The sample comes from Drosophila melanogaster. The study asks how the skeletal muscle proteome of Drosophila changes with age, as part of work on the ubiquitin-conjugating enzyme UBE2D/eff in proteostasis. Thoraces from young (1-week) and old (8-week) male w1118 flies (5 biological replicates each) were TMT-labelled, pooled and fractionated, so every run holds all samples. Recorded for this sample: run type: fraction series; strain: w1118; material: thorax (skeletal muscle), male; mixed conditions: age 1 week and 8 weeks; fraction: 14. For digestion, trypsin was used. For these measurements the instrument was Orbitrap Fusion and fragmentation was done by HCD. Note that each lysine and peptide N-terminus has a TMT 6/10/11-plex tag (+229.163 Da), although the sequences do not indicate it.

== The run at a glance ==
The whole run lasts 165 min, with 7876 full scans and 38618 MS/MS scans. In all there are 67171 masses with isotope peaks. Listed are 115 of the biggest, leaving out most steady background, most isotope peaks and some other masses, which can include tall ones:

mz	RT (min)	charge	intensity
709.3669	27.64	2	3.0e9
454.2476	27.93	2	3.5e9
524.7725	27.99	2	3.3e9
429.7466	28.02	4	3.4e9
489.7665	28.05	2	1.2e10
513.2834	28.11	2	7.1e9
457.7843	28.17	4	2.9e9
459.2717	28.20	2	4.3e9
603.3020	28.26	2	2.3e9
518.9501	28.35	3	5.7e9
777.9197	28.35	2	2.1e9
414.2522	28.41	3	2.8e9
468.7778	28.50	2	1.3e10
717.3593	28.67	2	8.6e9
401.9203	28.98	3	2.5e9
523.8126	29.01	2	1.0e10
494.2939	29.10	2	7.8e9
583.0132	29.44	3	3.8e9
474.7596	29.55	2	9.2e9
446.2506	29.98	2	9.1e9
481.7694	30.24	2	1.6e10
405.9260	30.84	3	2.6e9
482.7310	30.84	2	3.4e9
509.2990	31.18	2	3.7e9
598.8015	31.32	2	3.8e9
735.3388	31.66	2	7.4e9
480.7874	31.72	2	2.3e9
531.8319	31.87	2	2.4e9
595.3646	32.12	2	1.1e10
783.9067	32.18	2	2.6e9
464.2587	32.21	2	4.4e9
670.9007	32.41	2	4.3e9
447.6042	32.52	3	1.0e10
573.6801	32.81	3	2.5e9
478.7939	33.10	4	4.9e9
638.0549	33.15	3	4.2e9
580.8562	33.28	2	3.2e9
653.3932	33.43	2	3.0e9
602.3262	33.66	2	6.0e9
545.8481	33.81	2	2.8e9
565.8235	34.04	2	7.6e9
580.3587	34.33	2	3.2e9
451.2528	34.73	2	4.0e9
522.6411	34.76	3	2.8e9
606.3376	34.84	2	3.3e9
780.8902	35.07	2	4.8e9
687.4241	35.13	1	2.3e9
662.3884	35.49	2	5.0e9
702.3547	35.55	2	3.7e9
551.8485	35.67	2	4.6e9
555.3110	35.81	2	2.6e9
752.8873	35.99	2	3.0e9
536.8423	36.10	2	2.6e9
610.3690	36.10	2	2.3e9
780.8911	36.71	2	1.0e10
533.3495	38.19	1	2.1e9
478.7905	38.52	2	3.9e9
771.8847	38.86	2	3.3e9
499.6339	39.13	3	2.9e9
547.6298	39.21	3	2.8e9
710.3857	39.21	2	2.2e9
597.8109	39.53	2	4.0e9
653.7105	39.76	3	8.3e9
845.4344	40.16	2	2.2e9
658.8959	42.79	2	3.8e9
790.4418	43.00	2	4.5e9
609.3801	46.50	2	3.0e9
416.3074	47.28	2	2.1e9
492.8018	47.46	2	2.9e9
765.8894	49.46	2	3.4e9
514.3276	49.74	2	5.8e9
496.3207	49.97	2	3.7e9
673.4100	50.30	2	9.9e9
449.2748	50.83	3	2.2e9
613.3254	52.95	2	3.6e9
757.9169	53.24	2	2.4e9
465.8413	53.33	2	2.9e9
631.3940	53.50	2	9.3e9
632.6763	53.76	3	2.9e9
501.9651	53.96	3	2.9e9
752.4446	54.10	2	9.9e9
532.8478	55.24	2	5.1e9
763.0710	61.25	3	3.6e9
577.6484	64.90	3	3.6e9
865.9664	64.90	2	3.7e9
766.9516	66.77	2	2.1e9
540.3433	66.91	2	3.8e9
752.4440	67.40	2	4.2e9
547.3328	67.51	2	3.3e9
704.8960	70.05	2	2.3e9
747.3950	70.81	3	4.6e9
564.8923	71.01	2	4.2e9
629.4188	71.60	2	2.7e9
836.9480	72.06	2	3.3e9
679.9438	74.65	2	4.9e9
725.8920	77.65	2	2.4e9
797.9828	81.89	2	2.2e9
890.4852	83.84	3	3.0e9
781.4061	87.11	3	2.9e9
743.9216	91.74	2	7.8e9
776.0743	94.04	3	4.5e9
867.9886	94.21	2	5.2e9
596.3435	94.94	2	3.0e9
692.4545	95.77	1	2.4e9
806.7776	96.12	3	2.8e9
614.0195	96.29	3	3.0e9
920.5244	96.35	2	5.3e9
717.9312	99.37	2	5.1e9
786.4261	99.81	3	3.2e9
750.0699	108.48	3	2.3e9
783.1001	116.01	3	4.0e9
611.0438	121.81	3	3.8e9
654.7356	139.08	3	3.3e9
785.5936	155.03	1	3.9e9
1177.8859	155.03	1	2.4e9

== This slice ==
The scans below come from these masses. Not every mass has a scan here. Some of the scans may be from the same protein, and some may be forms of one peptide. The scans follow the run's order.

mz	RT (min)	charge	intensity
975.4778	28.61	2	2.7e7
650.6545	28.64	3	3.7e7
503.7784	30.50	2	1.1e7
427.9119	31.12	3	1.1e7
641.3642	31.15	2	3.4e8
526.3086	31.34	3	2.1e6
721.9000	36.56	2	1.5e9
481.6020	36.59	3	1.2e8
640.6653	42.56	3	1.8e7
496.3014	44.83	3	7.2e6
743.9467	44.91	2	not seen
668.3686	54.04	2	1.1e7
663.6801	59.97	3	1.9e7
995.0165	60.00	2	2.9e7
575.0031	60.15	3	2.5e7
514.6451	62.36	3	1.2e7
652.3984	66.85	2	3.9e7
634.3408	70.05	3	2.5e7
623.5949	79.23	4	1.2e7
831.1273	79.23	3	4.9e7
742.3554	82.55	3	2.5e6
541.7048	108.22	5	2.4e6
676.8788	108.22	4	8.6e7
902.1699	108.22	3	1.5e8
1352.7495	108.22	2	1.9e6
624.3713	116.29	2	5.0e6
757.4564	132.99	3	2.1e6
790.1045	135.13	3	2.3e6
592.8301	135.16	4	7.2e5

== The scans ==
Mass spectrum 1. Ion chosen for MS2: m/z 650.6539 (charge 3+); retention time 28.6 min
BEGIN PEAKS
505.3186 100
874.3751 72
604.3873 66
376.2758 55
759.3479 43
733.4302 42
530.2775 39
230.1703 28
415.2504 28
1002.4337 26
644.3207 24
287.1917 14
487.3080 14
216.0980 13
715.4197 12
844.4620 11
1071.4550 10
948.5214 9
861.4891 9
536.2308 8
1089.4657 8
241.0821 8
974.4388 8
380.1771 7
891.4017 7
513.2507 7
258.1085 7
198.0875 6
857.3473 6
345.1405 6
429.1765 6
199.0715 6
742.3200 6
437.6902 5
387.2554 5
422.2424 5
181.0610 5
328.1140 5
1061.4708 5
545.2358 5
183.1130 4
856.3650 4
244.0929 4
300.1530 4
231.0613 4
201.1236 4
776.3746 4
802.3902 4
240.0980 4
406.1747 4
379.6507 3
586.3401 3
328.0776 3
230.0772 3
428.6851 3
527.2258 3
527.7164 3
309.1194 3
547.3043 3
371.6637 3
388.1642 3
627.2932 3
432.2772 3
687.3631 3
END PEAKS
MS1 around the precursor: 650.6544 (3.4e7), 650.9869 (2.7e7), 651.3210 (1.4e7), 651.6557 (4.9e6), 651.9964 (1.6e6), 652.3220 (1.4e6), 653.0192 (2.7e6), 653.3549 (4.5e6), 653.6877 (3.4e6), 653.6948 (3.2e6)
Fragment ions:
376.2758 y1
505.3186 y2
604.3873 y3
733.4302 y4
861.4891 y5
948.5214 y6
287.1917 b1
415.2504 b2
530.2775 b3
644.3207 b4
759.3479 b5
874.3751 b6
1002.4337 b7
1089.4657 b8
487.3080 y2-H2O
715.4197 y4-H2O
844.4620 y5-NH3
422.2424 y5-H2O 2+
513.2507 b3-NH3
627.2932 b4-NH3
742.3200 b5-NH3
856.3650 b6-H2O
857.3473 b6-NH3
1071.4550 b8-H2O
387.2554 a2
974.4388 a7
1061.4708 a8
198.0875 internal QS-H2O
216.0980 internal QS
230.0772 internal DN
231.0613 internal DD
240.0980 internal QE-H2O
244.0929 internal QD
258.1085 internal QE
345.1405 internal SQE
230.1703 cleaved tag
Match: GQDNDDQSQEVEK (99%)
Source protein: Hulk, isoform M (hlk, A0A0B4K7H1)

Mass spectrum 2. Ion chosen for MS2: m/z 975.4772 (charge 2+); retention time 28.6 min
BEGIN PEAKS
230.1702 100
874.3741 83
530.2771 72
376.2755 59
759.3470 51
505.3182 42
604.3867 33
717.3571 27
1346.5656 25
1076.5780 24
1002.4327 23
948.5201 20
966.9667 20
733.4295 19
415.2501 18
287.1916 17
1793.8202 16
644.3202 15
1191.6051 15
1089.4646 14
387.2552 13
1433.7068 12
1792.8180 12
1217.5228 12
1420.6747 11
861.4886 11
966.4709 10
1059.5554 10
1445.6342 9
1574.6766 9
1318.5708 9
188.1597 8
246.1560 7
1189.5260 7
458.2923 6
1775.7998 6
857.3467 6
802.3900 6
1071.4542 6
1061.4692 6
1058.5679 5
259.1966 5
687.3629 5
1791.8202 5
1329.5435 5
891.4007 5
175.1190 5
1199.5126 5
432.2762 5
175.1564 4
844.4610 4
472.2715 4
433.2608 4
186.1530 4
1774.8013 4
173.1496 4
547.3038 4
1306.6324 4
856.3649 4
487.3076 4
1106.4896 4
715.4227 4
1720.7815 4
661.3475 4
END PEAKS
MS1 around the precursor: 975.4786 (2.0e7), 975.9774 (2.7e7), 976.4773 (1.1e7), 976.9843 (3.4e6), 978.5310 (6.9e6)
The same neutral mass as scan 1, in a different charge state and at about the same time. The peaks in common include that scan's b7, b8, y1, y2, y3, y4, y5 and y6.
Fragment ions:
376.2755 y1
505.3182 y2
604.3867 y3
733.4295 y4
861.4886 y5
948.5201 y6
1076.5780 y7
1191.6051 y8
1306.6324 y9
1420.6747 y10
287.1916 b1
415.2501 b2
530.2771 b3
644.3202 b4
759.3470 b5
874.3741 b6
1002.4327 b7
1089.4646 b8
1217.5228 b9
1346.5656 b10
1445.6342 b11
1574.6766 b12
487.3076 y2-H2O
715.4227 y4-H2O
844.4610 y5-NH3
1058.5679 y7-H2O
1059.5554 y7-NH3
856.3649 b6-H2O
857.3467 b6-NH3
1071.4542 b8-H2O
1199.5126 b9-H2O
1329.5435 b10-NH3
259.1966 a1
387.2552 a2
1061.4692 a8
1189.5260 a9
1318.5708 a10
966.4709 p-H2O 2+
966.9667 p-NH3 2+
230.1702 cleaved tag
Match: GQDNDDQSQEVEK (99%)
Source protein: Hulk, isoform M (hlk, A0A0B4K7H1)

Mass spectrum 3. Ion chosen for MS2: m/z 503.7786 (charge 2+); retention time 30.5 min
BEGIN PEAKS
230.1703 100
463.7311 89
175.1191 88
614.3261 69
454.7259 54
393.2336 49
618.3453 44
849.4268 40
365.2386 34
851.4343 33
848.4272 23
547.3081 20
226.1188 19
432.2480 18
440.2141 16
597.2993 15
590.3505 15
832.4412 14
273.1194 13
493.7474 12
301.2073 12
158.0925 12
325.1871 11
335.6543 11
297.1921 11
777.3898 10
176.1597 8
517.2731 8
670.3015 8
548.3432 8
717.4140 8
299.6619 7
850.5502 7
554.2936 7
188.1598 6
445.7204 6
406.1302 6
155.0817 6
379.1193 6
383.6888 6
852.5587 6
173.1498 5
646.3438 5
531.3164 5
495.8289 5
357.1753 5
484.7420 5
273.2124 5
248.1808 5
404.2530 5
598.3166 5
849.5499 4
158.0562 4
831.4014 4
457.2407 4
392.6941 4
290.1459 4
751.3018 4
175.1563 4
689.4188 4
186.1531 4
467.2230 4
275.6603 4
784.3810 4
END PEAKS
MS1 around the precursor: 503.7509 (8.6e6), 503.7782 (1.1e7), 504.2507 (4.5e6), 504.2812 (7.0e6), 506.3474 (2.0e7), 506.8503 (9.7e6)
Fragment ions:
175.1191 y1
290.1459 y2
517.2731 y5
614.3261 y6
393.2336 b1
547.3081 b3
618.3453 b4
717.4140 b5
832.4412 b6
158.0925 y1-NH3
273.1194 y2-NH3
597.2993 y6-NH3
365.2386 a1
590.3505 a4
689.4188 a5
226.1188 internal PGA
325.1871 internal PGAV
440.2141 internal PGAVD
230.1703 cleaved tag
Match: YPGAVDR (99%)
Source protein: No-mechanoreceptor potential A long isoform (nompA, Q9BMD5)

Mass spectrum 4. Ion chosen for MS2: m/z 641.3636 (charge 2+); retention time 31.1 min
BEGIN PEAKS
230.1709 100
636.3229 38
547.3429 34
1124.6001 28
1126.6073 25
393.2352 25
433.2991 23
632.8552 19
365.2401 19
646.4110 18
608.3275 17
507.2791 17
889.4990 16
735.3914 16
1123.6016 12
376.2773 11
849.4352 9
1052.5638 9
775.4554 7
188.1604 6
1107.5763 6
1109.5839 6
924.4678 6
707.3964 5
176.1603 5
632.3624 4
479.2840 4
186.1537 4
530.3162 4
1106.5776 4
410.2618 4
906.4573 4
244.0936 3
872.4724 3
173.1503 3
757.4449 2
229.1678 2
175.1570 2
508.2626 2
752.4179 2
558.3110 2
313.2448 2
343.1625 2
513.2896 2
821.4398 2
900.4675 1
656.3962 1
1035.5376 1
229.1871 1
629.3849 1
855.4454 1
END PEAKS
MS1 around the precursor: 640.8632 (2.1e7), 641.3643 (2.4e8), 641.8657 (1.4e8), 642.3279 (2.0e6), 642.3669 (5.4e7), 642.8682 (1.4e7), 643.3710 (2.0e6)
Fragment ions:
376.2773 y1
433.2991 y2
547.3429 y3
646.4110 y4
775.4554 y5
889.4990 y6
393.2352 b1
507.2791 b2
636.3229 b3
735.3914 b4
849.4352 b5
906.4573 b6
530.3162 y3-NH3
629.3849 y4-NH3
757.4449 y5-H2O
872.4724 y6-NH3
365.2401 a1
479.2840 a2
608.3275 a3
707.3964 a4
821.4398 a5
632.3624 p-H2O 2+
632.8552 p-NH3 2+
244.0936 internal NE
343.1625 internal NEV
230.1709 cleaved tag
Match: YNEVNGK (99%)
Source protein: Lamin-C (LamC, Q03427)

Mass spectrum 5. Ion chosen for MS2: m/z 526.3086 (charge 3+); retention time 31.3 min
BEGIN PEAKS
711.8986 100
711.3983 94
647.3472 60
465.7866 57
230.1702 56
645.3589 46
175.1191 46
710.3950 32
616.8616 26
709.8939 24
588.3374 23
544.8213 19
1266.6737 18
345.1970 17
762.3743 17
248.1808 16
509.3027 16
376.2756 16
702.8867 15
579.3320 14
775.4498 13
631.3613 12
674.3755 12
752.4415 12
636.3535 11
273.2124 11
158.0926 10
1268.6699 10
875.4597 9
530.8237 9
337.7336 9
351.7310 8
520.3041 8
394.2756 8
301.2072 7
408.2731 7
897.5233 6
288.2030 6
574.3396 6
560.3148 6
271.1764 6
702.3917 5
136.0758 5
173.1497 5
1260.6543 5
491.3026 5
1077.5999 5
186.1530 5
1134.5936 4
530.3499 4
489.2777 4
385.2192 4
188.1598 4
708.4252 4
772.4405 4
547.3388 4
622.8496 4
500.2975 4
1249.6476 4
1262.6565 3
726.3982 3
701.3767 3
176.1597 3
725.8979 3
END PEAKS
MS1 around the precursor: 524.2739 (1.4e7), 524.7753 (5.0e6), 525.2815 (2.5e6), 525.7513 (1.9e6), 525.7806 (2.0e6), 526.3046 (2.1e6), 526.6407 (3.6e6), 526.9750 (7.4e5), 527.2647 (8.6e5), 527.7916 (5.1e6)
Fragment ions:
175.1191 y1
288.2030 y2
489.2777 y4
560.3148 y5
647.3472 y6
762.3743 y7
875.4597 y8
616.8616 y9 2+
345.1970 b1
351.7310 b2 2+
408.2731 b3 2+
465.7866 b4 2+
509.3027 b5 2+
544.8213 b6 2+
588.3374 b7 2+
645.3589 b8 2+
158.0926 y1-NH3
271.1764 y2-NH3
385.2192 y3-NH3
500.2975 b5-H2O 2+
579.3320 b7-H2O 2+
636.3535 b8-H2O 2+
520.3041 p-H2O 3+
230.1702 cleaved tag
Match: DKIDSASNIR (99%)
Source protein: FI10950p (CG6579-RB, B9EQX1)

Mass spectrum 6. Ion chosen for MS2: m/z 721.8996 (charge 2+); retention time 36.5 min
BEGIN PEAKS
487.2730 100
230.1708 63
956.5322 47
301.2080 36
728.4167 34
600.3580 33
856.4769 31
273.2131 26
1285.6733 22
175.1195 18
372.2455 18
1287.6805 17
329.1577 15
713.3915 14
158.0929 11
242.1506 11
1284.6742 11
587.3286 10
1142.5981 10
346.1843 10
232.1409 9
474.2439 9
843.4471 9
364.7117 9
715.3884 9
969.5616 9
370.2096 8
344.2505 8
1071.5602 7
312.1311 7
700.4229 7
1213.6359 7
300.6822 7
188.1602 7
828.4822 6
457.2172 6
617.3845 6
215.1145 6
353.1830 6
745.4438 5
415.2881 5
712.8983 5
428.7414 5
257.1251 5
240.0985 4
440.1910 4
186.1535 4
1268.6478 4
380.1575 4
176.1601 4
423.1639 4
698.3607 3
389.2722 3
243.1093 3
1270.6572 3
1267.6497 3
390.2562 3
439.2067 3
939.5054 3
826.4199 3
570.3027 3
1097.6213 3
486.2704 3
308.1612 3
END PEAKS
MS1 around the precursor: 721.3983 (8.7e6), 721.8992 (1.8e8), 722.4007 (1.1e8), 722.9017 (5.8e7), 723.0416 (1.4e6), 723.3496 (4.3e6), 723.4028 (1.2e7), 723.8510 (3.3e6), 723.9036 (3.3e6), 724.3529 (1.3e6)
Fragment ions:
175.1195 y1
232.1409 y2
346.1843 y3
474.2439 y4
587.3286 y5
715.3884 y6
843.4471 y7
956.5322 y8
1071.5602 y9
1142.5981 y10
301.2080 b1
372.2455 b2
487.2730 b3
600.3580 b4
728.4167 b5
856.4769 b6
969.5616 b7
1097.6213 b8
158.0929 y1-NH3
215.1145 y2-NH3
329.1577 y3-NH3
457.2172 y4-NH3
570.3027 y5-NH3
698.3607 y6-NH3
826.4199 y7-NH3
939.5054 y8-NH3
273.2131 a1
344.2505 a2
700.4229 a5
828.4822 a6
712.8983 p-H2O 2+
713.3915 p-NH3 2+
242.1506 internal LQ
243.1093 internal QN
257.1251 internal QQ
370.2096 internal LQQ
230.1708 cleaved tag
Match: AADLQQLQNGR (99%)
Source protein: Enoyl-CoA delta isomerase 1, mitochondrial (Dmel\CG4598, Q9VL68)

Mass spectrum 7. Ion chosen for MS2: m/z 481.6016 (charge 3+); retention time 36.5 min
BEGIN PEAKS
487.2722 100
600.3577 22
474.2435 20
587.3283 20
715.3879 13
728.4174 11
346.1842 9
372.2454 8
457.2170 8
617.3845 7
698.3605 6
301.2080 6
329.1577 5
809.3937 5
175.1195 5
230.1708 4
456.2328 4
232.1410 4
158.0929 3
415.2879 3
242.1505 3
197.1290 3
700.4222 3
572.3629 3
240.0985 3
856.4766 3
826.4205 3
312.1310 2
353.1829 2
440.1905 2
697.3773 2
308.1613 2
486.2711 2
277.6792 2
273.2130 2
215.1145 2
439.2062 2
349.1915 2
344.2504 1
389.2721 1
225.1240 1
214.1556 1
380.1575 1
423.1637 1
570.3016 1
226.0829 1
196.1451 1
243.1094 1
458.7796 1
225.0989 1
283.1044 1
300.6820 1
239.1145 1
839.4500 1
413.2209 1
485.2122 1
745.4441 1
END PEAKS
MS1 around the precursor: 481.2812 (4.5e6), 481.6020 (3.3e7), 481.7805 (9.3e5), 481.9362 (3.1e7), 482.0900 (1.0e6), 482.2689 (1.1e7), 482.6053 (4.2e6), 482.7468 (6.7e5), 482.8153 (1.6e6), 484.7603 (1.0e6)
Same neutral mass as scan 6, in a different charge state and at about the same time. Recurring here: that scan's b5, b6, y1, y2, y3, y4, y5 and y6.
Fragment ions:
175.1195 y1
232.1410 y2
346.1842 y3
474.2435 y4
587.3283 y5
715.3879 y6
301.2080 b1
372.2454 b2
487.2722 b3
600.3577 b4
728.4174 b5
856.4766 b6
158.0929 y1-NH3
215.1145 y2-NH3
329.1577 y3-NH3
456.2328 y4-H2O
457.2170 y4-NH3
570.3016 y5-NH3
698.3605 y6-NH3
826.4205 y7-NH3
839.4500 b6-NH3
273.2130 a1
344.2504 a2
572.3629 a4
700.4222 a5
214.1556 internal LQ-CO
242.1505 internal LQ
243.1094 internal QN
230.1708 cleaved tag
Match: AADLQQLQNGR (99%)
Source protein: Enoyl-CoA delta isomerase 1, mitochondrial (Dmel\CG4598, Q9VL68)

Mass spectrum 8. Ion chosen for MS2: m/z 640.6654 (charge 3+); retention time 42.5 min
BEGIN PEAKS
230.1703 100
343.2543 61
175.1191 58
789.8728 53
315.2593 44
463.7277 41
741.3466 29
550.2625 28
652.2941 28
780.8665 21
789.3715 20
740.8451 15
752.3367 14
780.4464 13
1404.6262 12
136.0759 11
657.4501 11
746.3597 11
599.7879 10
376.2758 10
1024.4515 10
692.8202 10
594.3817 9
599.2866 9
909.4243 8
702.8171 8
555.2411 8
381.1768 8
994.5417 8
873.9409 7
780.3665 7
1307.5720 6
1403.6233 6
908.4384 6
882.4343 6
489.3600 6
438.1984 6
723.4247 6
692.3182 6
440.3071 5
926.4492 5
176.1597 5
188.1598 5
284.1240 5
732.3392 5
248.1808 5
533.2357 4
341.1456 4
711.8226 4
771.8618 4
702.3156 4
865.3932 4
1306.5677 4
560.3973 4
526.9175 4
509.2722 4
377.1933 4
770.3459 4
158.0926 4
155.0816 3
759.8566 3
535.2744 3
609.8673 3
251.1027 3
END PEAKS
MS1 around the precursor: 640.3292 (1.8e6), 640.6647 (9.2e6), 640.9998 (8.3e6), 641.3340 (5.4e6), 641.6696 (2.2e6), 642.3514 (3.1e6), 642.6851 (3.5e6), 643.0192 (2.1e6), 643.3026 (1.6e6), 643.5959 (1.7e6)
Fragment ions:
175.1191 y1
550.2625 y4
926.4492 y7
463.7277 y7 2+
599.2866 y10 2+
692.3182 y12 2+
740.8451 y13 2+
789.3715 y14 2+
343.2543 b1
440.3071 b2
594.3817 b4
723.4247 b5
780.4464 b6
994.5417 b8
158.0926 y1-NH3
533.2357 y4-NH3
746.3597 y6-NH3
908.4384 y7-H2O
909.4243 y7-NH3
1024.4515 y8-NH3
780.3665 y14-H2O 2+
315.2593 a1
155.0816 internal PG
284.1240 internal PGE
341.1456 internal PGEG
377.1933 internal YGR
381.1768 internal PPGE
438.1984 internal PPGEG
555.2411 internal PGEGVD
136.0759 imm Y
230.1703 cleaved tag
599.7879 y10 2+ isotope
Match: LPPGEGVDYGRPYDR (99%)
Source protein: No-mechanoreceptor potential A long isoform (nompA, Q9BMD5)

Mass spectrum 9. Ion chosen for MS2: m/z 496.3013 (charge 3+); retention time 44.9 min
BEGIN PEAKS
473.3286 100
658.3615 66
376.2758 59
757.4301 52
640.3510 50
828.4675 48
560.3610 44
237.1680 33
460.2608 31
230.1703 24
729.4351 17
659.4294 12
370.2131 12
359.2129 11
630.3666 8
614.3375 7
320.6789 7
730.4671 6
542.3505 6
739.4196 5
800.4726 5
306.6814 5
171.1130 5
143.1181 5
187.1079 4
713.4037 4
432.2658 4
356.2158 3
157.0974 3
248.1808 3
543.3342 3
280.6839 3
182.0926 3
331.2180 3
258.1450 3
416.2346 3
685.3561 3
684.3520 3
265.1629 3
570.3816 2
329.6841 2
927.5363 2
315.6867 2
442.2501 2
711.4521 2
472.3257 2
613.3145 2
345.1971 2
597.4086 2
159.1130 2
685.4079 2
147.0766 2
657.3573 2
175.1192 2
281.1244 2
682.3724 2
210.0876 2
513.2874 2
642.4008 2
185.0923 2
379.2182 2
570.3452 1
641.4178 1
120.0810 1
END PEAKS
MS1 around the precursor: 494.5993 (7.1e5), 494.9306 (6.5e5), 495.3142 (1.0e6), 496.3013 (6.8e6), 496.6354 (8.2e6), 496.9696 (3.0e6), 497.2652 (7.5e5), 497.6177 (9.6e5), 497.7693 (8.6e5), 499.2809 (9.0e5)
Fragment ions:
376.2758 y1
473.3286 y2
237.1680 y2 2+
560.3610 y3
280.6839 y3 2+
659.4294 y4
730.4671 y5
359.2129 b1
460.2608 b2
658.3615 b4
757.4301 b5
828.4675 b6
927.5363 b7
542.3505 y3-H2O
543.3342 y3-NH3
641.4178 y4-H2O
642.4008 y4-NH3
442.2501 b2-H2O
640.3510 b4-H2O
739.4196 b5-H2O
331.2180 a1
432.2658 a2
630.3666 a4
729.4351 a5
800.4726 a6
143.1181 internal VA-CO
157.0974 internal SP-CO
159.1130 internal VS-CO
171.1130 internal VA
185.0923 internal SP
187.1079 internal VS
258.1450 internal AVS
230.1703 cleaved tag
Match: ETPTVAVSPK (99%)
Source protein: TBC1 domain family member 30 (blobby, A0A0B4LH08)

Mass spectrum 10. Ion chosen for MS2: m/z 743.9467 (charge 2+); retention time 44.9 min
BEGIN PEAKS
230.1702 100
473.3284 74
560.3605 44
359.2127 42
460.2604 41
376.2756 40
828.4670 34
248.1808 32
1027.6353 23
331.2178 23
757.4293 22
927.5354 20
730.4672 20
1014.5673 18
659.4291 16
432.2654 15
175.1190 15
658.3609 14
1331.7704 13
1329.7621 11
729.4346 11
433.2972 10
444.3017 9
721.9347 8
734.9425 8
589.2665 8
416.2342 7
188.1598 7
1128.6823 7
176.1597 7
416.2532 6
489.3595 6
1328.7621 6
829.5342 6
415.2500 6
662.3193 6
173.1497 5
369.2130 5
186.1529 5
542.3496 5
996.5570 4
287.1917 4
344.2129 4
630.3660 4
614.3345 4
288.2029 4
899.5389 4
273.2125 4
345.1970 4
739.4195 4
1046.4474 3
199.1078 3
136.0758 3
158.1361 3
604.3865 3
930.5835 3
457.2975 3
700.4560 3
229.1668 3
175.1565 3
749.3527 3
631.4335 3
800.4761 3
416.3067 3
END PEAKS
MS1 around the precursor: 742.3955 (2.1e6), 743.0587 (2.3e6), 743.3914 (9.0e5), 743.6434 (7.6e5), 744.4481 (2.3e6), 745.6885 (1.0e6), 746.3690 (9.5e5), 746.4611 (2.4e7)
Same neutral mass as scan 9, at another charge and at about the same time. Shared peaks include scan 9's b5, b6, b7, y1, y2, y3, y4 and y5.
Fragment ions:
376.2756 y1
473.3284 y2
560.3605 y3
659.4291 y4
730.4672 y5
829.5342 y6
930.5835 y7
1027.6353 y8
1128.6823 y9
359.2127 b1
460.2604 b2
658.3609 b4
757.4293 b5
828.4670 b6
927.5354 b7
1014.5673 b8
542.3496 y3-H2O
739.4195 b5-H2O
996.5570 b8-H2O
331.2178 a1
432.2654 a2
630.3660 a4
729.4346 a5
800.4761 a6
899.5389 a7
734.9425 p-H2O 2+
199.1078 internal TP
369.2130 internal PTVA
230.1702 cleaved tag
Match: ETPTVAVSPK (99%)
Source protein: TBC1 domain family member 30 (blobby, A0A0B4LH08)

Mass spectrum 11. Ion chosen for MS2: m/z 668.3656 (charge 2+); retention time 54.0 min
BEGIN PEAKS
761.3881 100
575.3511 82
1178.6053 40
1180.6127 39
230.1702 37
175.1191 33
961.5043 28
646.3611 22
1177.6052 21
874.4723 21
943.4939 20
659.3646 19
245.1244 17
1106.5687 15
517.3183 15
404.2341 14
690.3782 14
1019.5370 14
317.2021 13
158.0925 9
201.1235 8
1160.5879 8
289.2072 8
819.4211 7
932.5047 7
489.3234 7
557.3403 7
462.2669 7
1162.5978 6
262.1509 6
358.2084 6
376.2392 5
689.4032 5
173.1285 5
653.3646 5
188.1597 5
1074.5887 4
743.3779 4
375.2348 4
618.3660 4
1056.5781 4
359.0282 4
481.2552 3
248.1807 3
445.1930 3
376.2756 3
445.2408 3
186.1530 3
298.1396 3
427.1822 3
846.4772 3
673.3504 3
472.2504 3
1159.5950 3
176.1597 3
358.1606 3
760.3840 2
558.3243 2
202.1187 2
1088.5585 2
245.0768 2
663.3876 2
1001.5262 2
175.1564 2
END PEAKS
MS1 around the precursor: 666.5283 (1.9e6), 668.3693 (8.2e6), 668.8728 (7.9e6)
Fragment ions:
175.1191 y1
262.1509 y2
375.2348 y3
462.2669 y4
575.3511 y5
690.3782 y6
819.4211 y7
932.5047 y8
1019.5370 y9
317.2021 b1
404.2341 b2
517.3183 b3
646.3611 b4
761.3881 b5
874.4723 b6
961.5043 b7
1074.5887 b8
158.0925 y1-NH3
245.1244 y2-NH3
358.2084 y3-NH3
445.2408 y4-NH3
557.3403 y5-H2O
558.3243 y5-NH3
673.3504 y6-NH3
1001.5262 y9-H2O
743.3779 b5-H2O
943.4939 b7-H2O
1056.5781 b8-H2O
289.2072 a1
376.2392 a2
489.3234 a3
618.3660 a4
846.4772 a6
659.3646 p-H2O 2+
173.1285 internal SL-CO
201.1235 internal SL
245.0768 internal ED
358.1606 internal LED
445.1930 internal SLED
230.1702 cleaved tag
Match: SSLEDLSLSR (90%)
Source protein: TBC1 domain family member 30 (blobby, A0A0B4LH08)

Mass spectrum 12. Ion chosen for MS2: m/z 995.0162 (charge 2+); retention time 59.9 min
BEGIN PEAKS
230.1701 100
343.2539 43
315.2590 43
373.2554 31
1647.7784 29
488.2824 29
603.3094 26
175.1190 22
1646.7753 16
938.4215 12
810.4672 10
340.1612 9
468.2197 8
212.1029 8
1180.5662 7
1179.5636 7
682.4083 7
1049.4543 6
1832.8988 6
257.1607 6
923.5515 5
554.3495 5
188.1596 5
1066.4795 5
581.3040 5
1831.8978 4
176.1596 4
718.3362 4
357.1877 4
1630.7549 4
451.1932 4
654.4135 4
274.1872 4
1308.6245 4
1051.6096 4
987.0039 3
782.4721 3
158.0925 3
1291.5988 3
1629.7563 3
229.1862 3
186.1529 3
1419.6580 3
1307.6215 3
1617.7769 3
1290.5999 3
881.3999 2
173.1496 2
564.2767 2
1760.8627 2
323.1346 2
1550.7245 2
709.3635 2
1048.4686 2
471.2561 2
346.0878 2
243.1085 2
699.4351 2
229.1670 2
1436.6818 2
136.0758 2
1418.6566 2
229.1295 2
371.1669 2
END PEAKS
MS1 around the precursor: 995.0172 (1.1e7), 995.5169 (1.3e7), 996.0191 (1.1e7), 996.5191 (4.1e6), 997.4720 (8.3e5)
Fragment ions:
175.1190 y1
274.1872 y2
373.2554 y3
488.2824 y4
603.3094 y5
718.3362 y6
881.3999 y7
938.4215 y8
1066.4795 y9
1179.5636 y10
1307.6215 y11
1646.7753 y14
343.2539 b1
554.3495 b3
682.4083 b4
810.4672 b5
923.5515 b6
1051.6096 b7
158.0925 y1-NH3
257.1607 y2-NH3
471.2561 y4-NH3
1048.4686 y9-H2O
1049.4543 y9-NH3
1290.5999 y11-NH3
1418.6566 y12-NH3
1629.7563 y14-NH3
315.2590 a1
654.4135 a4
782.4721 a5
212.1029 internal PN
243.1085 internal NQ
340.1612 internal PNQ
346.0878 internal DDD
371.1669 internal NQQ
468.2197 internal PNQQ
581.3040 internal PNQQL
709.3635 internal PNQQLQ
136.0758 imm Y
230.1701 cleaved tag
1180.5662 y10 isotope
1291.5988 y11-NH3 isotope
1308.6245 y11 isotope
1419.6580 y12-NH3 isotope
1630.7549 y14-NH3 isotope
1647.7784 y14 isotope
Match: LPNQQLQGYDDDVVR (99%)
Source protein: No-mechanoreceptor potential A long isoform (nompA, Q9BMD5)

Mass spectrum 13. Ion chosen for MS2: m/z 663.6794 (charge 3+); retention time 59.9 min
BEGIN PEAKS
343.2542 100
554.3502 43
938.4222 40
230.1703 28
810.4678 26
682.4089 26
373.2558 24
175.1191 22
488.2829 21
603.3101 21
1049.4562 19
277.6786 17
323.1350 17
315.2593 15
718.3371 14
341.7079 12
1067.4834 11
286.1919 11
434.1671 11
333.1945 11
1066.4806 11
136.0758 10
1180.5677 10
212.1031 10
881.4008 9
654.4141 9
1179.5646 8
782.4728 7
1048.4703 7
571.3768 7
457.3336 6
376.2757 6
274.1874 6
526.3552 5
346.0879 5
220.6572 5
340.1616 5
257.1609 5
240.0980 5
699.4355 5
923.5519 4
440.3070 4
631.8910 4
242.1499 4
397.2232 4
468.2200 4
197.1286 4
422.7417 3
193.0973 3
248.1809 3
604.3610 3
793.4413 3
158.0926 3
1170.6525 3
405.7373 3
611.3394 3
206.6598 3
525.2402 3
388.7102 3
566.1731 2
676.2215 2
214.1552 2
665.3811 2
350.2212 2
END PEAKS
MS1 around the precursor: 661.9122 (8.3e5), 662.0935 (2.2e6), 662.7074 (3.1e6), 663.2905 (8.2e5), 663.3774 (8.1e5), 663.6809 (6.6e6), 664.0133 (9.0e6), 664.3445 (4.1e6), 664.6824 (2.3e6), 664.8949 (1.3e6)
The same neutral mass as scan 12, in a different charge state and at about the same time. Recurring here: that scan's y3, y4, y5, y6, y7, y8, y9 and y10.
Fragment ions:
175.1191 y1
274.1874 y2
373.2558 y3
488.2829 y4
603.3101 y5
718.3371 y6
881.4008 y7
938.4222 y8
1066.4806 y9
1179.5646 y10
343.2542 b1
440.3070 b2
554.3502 b3
682.4089 b4
810.4678 b5
923.5519 b6
158.0926 y1-NH3
257.1609 y2-NH3
1048.4703 y9-H2O
1049.4562 y9-NH3
665.3811 b4-NH3
793.4413 b5-NH3
315.2593 a1
526.3552 a3
654.4141 a4
782.4728 a5
212.1031 internal PN
214.1552 internal QL-CO
242.1499 internal QL
340.1616 internal PNQ
346.0879 internal DDD
468.2200 internal PNQQ
136.0758 imm Y
230.1703 cleaved tag
1067.4834 y9 isotope
1180.5677 y10 isotope
Match: LPNQQLQGYDDDVVR (99%)
Source protein: No-mechanoreceptor potential A long isoform (nompA, Q9BMD5)

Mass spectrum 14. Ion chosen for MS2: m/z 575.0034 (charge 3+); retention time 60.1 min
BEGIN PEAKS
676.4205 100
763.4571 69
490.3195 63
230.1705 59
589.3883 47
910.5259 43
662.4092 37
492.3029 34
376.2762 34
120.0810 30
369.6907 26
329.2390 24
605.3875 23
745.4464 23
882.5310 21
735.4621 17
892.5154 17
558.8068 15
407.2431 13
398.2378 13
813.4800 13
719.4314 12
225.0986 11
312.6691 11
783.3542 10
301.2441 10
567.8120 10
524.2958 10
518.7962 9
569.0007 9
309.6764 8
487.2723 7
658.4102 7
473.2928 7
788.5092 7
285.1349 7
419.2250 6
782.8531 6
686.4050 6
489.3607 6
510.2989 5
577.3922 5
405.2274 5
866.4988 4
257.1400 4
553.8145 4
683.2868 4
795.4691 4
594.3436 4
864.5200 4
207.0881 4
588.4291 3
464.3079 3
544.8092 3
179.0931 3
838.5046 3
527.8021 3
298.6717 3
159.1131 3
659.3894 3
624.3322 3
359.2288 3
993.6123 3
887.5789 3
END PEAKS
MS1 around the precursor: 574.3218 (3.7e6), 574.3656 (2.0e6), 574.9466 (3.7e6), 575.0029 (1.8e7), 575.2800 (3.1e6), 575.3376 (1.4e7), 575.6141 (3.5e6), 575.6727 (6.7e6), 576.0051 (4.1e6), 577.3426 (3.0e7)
Fragment ions:
376.2762 y1
490.3195 y2
589.3883 y3
676.4205 y4
813.4800 y5
407.2431 y5 2+
329.2390 b1
492.3029 b2
605.3875 b3
662.4092 b4
763.4571 b5
910.5259 b6
524.2958 b7 2+
567.8120 b8 2+
473.2928 y2-NH3
658.4102 y4-H2O
659.3894 y4-NH3
795.4691 y5-H2O
398.2378 y5-H2O 2+
745.4464 b5-H2O
892.5154 b6-H2O
558.8068 b8-H2O 2+
301.2441 a1
464.3079 a2
577.3922 a3
735.4621 a5
882.5310 a6
569.0007 p-H2O 3+
207.0881 internal HS-H2O
225.0986 internal HS
257.1400 internal FH-CO
285.1349 internal FH
120.0810 imm F
230.1705 cleaved tag
Match: VYIGTFHSVNK (99%)
Source protein: LD40450p (Dmel\CG11309, Q9VP51)

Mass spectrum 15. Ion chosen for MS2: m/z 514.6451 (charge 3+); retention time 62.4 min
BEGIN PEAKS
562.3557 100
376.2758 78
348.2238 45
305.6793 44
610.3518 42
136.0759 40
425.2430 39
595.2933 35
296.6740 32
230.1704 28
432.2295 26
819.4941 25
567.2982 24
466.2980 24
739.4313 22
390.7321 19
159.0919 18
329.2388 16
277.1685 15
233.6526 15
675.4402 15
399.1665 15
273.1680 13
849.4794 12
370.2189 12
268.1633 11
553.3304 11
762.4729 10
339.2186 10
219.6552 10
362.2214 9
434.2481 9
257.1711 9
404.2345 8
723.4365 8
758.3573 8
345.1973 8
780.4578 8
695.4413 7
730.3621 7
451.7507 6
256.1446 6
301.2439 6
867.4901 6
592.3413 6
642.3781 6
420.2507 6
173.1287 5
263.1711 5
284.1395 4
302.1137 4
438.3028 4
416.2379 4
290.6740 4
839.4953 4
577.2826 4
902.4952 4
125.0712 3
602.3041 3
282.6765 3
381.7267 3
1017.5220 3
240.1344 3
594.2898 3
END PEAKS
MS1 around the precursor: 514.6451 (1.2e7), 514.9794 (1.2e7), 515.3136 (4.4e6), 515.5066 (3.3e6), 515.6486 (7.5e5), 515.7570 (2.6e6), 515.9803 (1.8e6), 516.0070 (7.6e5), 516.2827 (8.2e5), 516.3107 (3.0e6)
Fragment ions:
376.2758 y1
562.3557 y2
675.4402 y3
762.4729 y4
819.4941 y5
329.2388 b1
466.2980 b2
233.6526 b2 2+
553.3304 b3
277.1685 b3 2+
610.3518 b4
305.6793 b4 2+
723.4365 b5
362.2214 b5 2+
780.4578 b6
390.7321 b6 2+
867.4901 b7
434.2481 b7 2+
273.1680 y2-NH3 2+
268.1633 b3-H2O 2+
592.3413 b4-H2O
296.6740 b4-H2O 2+
381.7267 b6-H2O 2+
849.4794 b7-H2O
425.2430 b7-H2O 2+
301.2439 a1
438.3028 a2
695.4413 a5
839.4953 a7
159.0919 imm W
230.1704 cleaved tag
Match: VHSGIGSLWK (99%)
Source protein: Imaginal disk growth factor 6 (Idgf6, Q23997)

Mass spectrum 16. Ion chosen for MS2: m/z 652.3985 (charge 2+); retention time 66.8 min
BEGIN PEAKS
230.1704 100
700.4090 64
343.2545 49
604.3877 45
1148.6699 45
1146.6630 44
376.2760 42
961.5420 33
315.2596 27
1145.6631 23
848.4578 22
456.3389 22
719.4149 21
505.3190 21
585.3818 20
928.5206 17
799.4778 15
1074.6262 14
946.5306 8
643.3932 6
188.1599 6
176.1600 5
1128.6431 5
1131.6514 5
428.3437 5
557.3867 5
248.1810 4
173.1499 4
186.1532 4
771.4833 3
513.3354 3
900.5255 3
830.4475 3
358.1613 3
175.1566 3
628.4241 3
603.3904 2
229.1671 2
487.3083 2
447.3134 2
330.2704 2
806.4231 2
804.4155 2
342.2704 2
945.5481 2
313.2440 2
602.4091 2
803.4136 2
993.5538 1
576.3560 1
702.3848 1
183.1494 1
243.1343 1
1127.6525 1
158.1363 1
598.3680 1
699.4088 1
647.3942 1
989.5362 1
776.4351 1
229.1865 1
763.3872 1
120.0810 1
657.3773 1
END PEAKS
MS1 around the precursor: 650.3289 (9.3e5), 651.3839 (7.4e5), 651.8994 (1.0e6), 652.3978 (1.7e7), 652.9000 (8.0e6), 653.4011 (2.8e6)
Fragment ions:
376.2760 y1
505.3190 y2
604.3877 y3
719.4149 y4
848.4578 y5
961.5420 y6
343.2545 b1
456.3389 b2
585.3818 b3
700.4090 b4
799.4778 b5
928.5206 b6
487.3083 y2-H2O
702.3848 y4-NH3
830.4475 y5-H2O
315.2596 a1
428.3437 a2
557.3867 a3
771.4833 a5
900.5255 a6
643.3932 p-H2O 2+
243.1343 internal LE
358.1613 internal LED
230.1704 cleaved tag
Match: LLEDVEK (99%)
Source protein: TBC1 domain family member 30 (blobby, A0A0B4LH08)

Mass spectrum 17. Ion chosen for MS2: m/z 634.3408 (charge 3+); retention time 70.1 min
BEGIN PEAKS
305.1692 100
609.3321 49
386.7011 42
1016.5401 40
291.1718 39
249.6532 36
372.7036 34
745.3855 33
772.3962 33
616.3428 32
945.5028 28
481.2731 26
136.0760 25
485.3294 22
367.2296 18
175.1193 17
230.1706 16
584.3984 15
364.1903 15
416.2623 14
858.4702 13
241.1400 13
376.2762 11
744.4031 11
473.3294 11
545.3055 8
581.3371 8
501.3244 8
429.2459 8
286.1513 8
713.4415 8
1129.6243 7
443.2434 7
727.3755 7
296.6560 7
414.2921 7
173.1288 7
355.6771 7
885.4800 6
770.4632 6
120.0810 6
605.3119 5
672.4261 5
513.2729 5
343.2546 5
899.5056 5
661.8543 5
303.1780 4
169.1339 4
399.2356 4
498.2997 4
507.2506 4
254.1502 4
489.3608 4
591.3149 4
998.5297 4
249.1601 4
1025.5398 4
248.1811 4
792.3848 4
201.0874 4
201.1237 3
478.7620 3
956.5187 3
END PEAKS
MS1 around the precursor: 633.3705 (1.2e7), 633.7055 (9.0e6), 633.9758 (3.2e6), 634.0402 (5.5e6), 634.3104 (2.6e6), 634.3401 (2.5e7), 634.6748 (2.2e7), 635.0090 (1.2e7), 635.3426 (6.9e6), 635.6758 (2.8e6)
Fragment ions:
175.1193 y1
303.1780 y2
416.2623 y3
545.3055 y4
616.3428 y5
745.3855 y6
858.4702 y7
945.5028 y8
1016.5401 y9
1129.6243 y10
367.2296 b1
481.2731 b2
241.1400 b2 2+
609.3321 b3
305.1692 b3 2+
772.3962 b4
386.7011 b4 2+
885.4800 b5
443.2434 b5 2+
956.5187 b6
478.7620 b6 2+
286.1513 y2-NH3
399.2356 y3-NH3
727.3755 y6-H2O
364.1903 y6-H2O 2+
998.5297 y9-H2O
296.6560 b3-NH3 2+
1025.5398 b7-H2O
513.2729 b7-H2O 2+
581.3371 a3
744.4031 a4
173.1288 internal SL-CO
201.0874 internal EA
201.1237 internal SL
136.0760 imm Y
230.1706 cleaved tag
Match: HNQYIASLEAELQR (99%)
Source protein: Lamin-C (LamC, Q03427)

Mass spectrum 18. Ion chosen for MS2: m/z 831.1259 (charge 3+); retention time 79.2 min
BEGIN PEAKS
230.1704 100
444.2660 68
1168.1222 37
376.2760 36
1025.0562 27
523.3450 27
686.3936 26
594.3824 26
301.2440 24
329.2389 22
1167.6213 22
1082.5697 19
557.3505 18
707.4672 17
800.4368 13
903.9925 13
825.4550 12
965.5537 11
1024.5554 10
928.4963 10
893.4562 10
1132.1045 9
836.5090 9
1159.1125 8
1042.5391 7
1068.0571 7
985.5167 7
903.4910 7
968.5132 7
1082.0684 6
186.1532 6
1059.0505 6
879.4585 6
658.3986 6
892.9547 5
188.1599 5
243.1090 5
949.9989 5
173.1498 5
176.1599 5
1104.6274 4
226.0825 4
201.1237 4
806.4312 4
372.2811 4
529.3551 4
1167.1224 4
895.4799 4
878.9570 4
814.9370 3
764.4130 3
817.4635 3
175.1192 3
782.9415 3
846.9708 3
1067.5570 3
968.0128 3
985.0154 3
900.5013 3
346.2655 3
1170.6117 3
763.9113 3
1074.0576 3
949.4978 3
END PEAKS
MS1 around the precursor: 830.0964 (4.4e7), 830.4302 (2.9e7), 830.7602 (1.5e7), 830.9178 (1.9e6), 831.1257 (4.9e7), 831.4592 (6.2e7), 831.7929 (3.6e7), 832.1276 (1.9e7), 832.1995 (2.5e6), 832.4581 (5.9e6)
Fragment ions:
376.2760 y1
523.3450 y2
594.3824 y3
707.4672 y4
836.5090 y5
965.5537 y6
903.4910 y13 2+
968.0128 y14 2+
1024.5554 y15 2+
1082.0684 y16 2+
329.2389 b1
444.2660 b2
557.3505 b3
686.3936 b4
800.4368 b5
928.4963 b6
1042.5391 b7
763.9113 b11 2+
892.9547 b13 2+
949.4978 b14 2+
985.0154 b15 2+
1104.6274 y7-NH3
301.2440 a1
529.3551 a3
658.3986 a4
900.5013 a6
825.4550 p-NH3 3+
201.1237 internal SL
243.1090 internal NQ
230.1704 cleaved tag
764.4130 b11 2+ isotope
893.4562 b13 2+ isotope
903.9925 y13 2+ isotope
949.9989 b14 2+ isotope
968.5132 y14 2+ isotope
985.5167 b15 2+ isotope
Match: VDLENQNQSLREELAFK (99%)
Source protein: Lamin-C (LamC, Q03427)

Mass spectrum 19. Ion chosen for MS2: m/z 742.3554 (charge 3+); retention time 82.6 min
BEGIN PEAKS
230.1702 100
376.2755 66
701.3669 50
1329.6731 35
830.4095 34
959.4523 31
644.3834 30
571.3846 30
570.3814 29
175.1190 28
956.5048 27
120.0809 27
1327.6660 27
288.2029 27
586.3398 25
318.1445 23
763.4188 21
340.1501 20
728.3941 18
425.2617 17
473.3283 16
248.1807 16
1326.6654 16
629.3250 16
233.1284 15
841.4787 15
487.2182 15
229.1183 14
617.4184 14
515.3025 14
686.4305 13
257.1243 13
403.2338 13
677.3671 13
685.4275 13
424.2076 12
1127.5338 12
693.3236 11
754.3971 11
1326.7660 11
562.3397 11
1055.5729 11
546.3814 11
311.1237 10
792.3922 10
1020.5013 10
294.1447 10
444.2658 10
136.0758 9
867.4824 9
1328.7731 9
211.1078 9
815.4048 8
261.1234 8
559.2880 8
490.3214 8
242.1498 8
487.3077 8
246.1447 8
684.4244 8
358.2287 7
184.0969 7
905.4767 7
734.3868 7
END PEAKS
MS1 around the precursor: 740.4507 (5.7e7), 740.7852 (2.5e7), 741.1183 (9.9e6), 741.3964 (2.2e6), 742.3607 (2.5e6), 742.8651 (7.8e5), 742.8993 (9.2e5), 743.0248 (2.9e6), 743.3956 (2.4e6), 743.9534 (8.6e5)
Fragment ions:
175.1190 y1
288.2029 y2
693.3236 y5
792.3922 y6
905.4767 y7
1020.5013 y8
444.2658 b2
515.3025 b3
586.3398 b4
701.3669 b5
830.4095 b6
959.4523 b7
629.3250 y5-CH4SO
728.3941 y6-CH4SO
841.4787 y7-CH4SO
956.5048 y8-CH4SO
1055.5729 y9-CH4SO
487.3077 a3
230.1702 cleaved tag
Match: VDAADEEM(+15.99)VDLVEM(+15.99)EIR (99%)
Source protein: Elongation factor Tu (EfTuM, Q86NS6)

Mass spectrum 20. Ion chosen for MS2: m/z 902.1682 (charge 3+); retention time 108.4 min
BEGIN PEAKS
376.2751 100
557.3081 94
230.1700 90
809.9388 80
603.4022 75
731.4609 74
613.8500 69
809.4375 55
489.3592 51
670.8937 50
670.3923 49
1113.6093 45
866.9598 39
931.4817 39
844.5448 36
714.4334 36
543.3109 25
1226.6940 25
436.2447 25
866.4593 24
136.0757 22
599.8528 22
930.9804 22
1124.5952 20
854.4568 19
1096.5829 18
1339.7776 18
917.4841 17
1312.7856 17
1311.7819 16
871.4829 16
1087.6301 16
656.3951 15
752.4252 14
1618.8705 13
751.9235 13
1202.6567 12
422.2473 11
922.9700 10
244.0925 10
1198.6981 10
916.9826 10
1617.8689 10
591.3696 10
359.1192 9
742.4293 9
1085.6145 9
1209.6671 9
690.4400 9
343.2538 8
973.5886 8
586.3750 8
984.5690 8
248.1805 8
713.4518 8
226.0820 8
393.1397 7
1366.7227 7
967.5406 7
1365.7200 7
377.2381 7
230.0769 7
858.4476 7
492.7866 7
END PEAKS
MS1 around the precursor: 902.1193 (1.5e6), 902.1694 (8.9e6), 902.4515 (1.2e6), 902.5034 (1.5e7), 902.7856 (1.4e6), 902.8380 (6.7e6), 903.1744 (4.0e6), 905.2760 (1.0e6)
Fragment ions:
376.2751 y1
489.3592 y2
603.4022 y3
731.4609 y4
844.5448 y5
973.5886 y6
1087.6301 y7
1202.6567 y8
1365.7200 y9
1124.5952 y16 2+
343.2538 b1
871.4829 b5
436.2447 b5 2+
984.5690 b6
492.7866 b6 2+
1113.6093 b7
557.3081 b7 2+
1226.6940 b8
613.8500 b8 2+
1339.7776 b9
670.3923 b9 2+
751.9235 b10 2+
1617.8689 b11
809.4375 b11 2+
866.4593 b12 2+
930.9804 b13 2+
586.3750 y3-NH3
713.4518 y4-H2O
714.4334 y4-NH3
854.4568 b5-NH3
967.5406 b6-NH3
1096.5829 b7-NH3
1209.6671 b8-NH3
1085.6145 a7
1198.6981 a8
1311.7819 a9
226.0820 internal NE-H2O
230.0769 internal DN
244.0925 internal NE
359.1192 internal DNE
393.1397 internal YDN
136.0757 imm Y
230.1700 cleaved tag
670.8937 b9 2+ isotope
752.4252 b10 2+ isotope
809.9388 b11 2+ isotope
866.9598 b12 2+ isotope
931.4817 b13 2+ isotope
1312.7856 a9 isotope
1366.7227 y9 isotope
1618.8705 b11 isotope
Match: INREEIELLYDNEIQNLK (99%)
Source protein: Lamin-C (LamC, Q03427)

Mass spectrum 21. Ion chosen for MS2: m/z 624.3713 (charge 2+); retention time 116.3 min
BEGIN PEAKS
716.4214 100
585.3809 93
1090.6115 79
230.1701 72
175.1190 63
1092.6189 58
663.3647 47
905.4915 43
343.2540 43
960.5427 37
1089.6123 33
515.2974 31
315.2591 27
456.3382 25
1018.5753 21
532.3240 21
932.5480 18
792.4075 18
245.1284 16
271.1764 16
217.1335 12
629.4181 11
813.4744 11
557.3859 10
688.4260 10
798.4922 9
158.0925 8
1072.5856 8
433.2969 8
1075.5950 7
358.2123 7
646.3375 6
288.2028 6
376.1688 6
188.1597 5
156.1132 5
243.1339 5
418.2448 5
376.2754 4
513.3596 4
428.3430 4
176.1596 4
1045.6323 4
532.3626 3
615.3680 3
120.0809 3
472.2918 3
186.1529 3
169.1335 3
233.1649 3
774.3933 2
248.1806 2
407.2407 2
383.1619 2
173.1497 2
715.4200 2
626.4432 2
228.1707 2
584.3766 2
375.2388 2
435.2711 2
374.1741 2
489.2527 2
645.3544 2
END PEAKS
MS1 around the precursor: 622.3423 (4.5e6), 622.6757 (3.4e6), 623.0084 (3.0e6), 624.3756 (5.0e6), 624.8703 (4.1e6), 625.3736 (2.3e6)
Fragment ions:
175.1190 y1
288.2028 y2
435.2711 y3
532.3240 y4
663.3647 y5
792.4075 y6
905.4915 y7
343.2540 b1
456.3382 b2
585.3809 b3
716.4214 b4
813.4744 b5
960.5427 b6
158.0925 y1-NH3
271.1764 y2-NH3
418.2448 y3-NH3
515.2974 y4-NH3
646.3375 y5-NH3
774.3933 y6-H2O
315.2591 a1
428.3430 a2
557.3859 a3
688.4260 a4
932.5480 a6
615.3680 p-H2O 2+
217.1335 internal PF-CO
243.1339 internal LE
245.1284 internal PF
358.2123 internal PFI
374.1741 internal LEM
376.1688 internal MPF
489.2527 internal MPFI
120.0809 imm F
230.1701 cleaved tag
Match: LLEMPFIR (99%)
Source protein: mitogen-activated protein kinase kinase (Mkk4, Q7KPX5)

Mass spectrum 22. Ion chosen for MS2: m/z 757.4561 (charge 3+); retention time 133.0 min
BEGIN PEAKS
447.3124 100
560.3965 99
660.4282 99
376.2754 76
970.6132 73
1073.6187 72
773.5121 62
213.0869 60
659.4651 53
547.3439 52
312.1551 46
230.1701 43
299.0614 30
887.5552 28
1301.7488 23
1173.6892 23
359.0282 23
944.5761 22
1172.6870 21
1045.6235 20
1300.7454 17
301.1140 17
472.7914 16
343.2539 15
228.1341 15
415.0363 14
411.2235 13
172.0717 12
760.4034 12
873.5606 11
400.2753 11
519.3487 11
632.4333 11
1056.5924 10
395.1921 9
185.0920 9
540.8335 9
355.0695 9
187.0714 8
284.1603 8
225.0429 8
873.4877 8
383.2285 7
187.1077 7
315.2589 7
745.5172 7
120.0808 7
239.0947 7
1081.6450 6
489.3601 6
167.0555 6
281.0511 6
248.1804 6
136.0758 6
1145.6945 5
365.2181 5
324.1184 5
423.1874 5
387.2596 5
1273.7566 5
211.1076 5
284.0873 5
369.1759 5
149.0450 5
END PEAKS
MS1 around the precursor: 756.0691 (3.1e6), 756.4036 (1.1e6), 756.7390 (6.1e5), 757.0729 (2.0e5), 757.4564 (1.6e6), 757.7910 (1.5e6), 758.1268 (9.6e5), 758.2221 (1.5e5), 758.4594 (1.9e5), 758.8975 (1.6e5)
Fragment ions:
376.2754 y1
447.3124 y2
560.3965 y3
659.4651 y4
873.5606 y6
970.6132 y7
343.2539 b1
400.2753 b2
547.3439 b3
660.4282 b4
773.5121 b5
887.5552 b6
944.5761 b7
1073.6187 b8
1172.6870 b9
1300.7454 b10
1081.6450 y8-NH3
540.8335 y8-H2O 2+
1056.5924 b8-NH3
315.2589 a1
519.3487 a3
632.4333 a4
745.5172 a5
1045.6235 a8
172.0717 internal NG
185.0920 internal PD-CO
187.0714 internal GE
213.0869 internal PD
228.1341 internal IN
301.1140 internal NGE
312.1551 internal PDV
411.2235 internal PDVV
120.0808 imm F
230.1701 cleaved tag
1173.6892 b9 isotope
1301.7488 b10 isotope
Match: IGFLINGEVQPDVVLAK (99%)
Source protein: General odorant-binding protein 56d (Obp56d, Q8SY61)

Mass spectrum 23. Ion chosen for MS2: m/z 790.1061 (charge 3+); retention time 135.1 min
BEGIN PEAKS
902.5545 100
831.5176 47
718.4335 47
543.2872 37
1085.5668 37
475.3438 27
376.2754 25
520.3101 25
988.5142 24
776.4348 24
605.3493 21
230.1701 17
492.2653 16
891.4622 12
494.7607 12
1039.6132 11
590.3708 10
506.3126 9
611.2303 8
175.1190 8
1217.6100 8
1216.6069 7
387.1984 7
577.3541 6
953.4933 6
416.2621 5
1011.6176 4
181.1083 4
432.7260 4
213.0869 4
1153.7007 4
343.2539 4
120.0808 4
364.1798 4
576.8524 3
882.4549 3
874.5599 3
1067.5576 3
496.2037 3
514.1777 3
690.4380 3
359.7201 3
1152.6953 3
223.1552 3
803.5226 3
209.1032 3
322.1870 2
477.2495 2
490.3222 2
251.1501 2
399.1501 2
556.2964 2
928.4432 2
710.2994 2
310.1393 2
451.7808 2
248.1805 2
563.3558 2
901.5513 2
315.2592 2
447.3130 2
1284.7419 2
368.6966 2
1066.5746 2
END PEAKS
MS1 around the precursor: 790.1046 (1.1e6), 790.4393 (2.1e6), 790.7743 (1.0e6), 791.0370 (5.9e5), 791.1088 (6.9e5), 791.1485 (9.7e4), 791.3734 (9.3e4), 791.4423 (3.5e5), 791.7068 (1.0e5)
Fragment ions:
376.2754 y1
475.3438 y2
590.3708 y3
776.4348 y5
891.4622 y6
988.5142 y7
494.7607 y7 2+
1085.5668 y8
543.2872 y8 2+
1216.6069 y9
492.2653 b2
605.3493 b3
718.4335 b4
831.5176 b5
902.5545 b6
1039.6132 b7
520.3101 b7 2+
1152.6953 b8
576.8524 b8 2+
1067.5576 y8-H2O
577.3541 a3
690.4380 a4
803.5226 a5
874.5599 a6
1011.6176 a7
181.1083 internal AH-CO
209.1032 internal AH
213.0869 internal PD
223.1552 internal HI-CO
251.1501 internal HI
310.1393 internal PPD
322.1870 internal LAH
399.1501 internal PDGE
496.2037 internal PPDGE
514.1777 internal PDGED
611.2303 internal PPDGED
120.0808 imm F
230.1701 cleaved tag
1217.6100 y9 isotope
Match: FDILLAHIMPPDGEDVK (99%)
Source protein: LD12265p (Snx21, Q9VQG1)

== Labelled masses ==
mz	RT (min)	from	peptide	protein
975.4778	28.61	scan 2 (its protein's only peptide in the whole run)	GQDNDDQSQEVEK	hlk (rests on one peptide)
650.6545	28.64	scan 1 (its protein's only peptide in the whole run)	GQDNDDQSQEVEK	hlk (rests on one peptide)
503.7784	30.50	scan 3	YPGAVDR	nompA
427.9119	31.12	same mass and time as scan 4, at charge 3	YNEVNGK	LamC
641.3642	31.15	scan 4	YNEVNGK	LamC
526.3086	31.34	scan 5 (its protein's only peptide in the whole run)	DKIDSASNIR	FI10950p (B9EQX1) (rests on one peptide)
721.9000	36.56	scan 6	AADLQQLQNGR	Enoyl-CoA delta isomerase 1, mitochondrial (Q9VL68)
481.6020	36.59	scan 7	AADLQQLQNGR	Enoyl-CoA delta isomerase 1, mitochondrial (Q9VL68)
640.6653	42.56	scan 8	LPPGEGVDYGRPYDR	nompA
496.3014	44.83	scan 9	ETPTVAVSPK	blobby
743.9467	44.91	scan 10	ETPTVAVSPK	blobby
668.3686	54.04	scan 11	SSLEDLSLSR	blobby
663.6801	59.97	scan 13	LPNQQLQGYDDDVVR	nompA
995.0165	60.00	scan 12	LPNQQLQGYDDDVVR	nompA
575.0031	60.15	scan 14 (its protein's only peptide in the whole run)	VYIGTFHSVNK	LD40450p (Q9VP51) (rests on one peptide)
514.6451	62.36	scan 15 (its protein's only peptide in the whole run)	VHSGIGSLWK	Idgf6 (rests on one peptide)
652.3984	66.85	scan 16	LLEDVEK	blobby
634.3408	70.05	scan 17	HNQYIASLEAELQR	LamC
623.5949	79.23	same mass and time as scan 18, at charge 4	VDLENQNQSLREELAFK	LamC
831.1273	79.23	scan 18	VDLENQNQSLREELAFK	LamC
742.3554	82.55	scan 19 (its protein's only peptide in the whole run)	VDAADEEM(+15.99)VDLVEM(+15.99)EIR	EfTuM (rests on one peptide)
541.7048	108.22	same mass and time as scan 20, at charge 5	INREEIELLYDNEIQNLK	LamC
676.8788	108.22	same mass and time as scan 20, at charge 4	INREEIELLYDNEIQNLK	LamC
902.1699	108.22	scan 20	INREEIELLYDNEIQNLK	LamC
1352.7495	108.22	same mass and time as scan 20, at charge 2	INREEIELLYDNEIQNLK	LamC
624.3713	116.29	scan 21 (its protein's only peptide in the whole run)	LLEMPFIR	Mkk4 (rests on one peptide)
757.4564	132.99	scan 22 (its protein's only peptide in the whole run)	IGFLINGEVQPDVVLAK	Obp56d (rests on one peptide)
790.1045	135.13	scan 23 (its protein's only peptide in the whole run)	FDILLAHIMPPDGEDVK	Snx21 (rests on one peptide)
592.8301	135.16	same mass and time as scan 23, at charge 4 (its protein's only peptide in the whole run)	FDILLAHIMPPDGEDVK	Snx21 (rests on one peptide)

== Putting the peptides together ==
- Scans 3, 8, 12 and 13: 3 peptides of No-mechanoreceptor potential A long isoform (nompA, Q9BMD5). These scans cover residues 41-55, 490-504 and 587-593 of its 1557 residues.
- Scans 4, 17, 18 and 20: 4 peptides of Lamin-C (LamC, Q03427). These scans cover residues 156-162, 206-222, 273-290 and 349-362 of its 621 residues.
- Scans 9, 10, 11 and 16: 3 peptides of TBC1 domain family member 30 (blobby, A0A0B4LH08). These scans cover residues 2072-2081, 2266-2272 and 2789-2798 of its 3213 residues.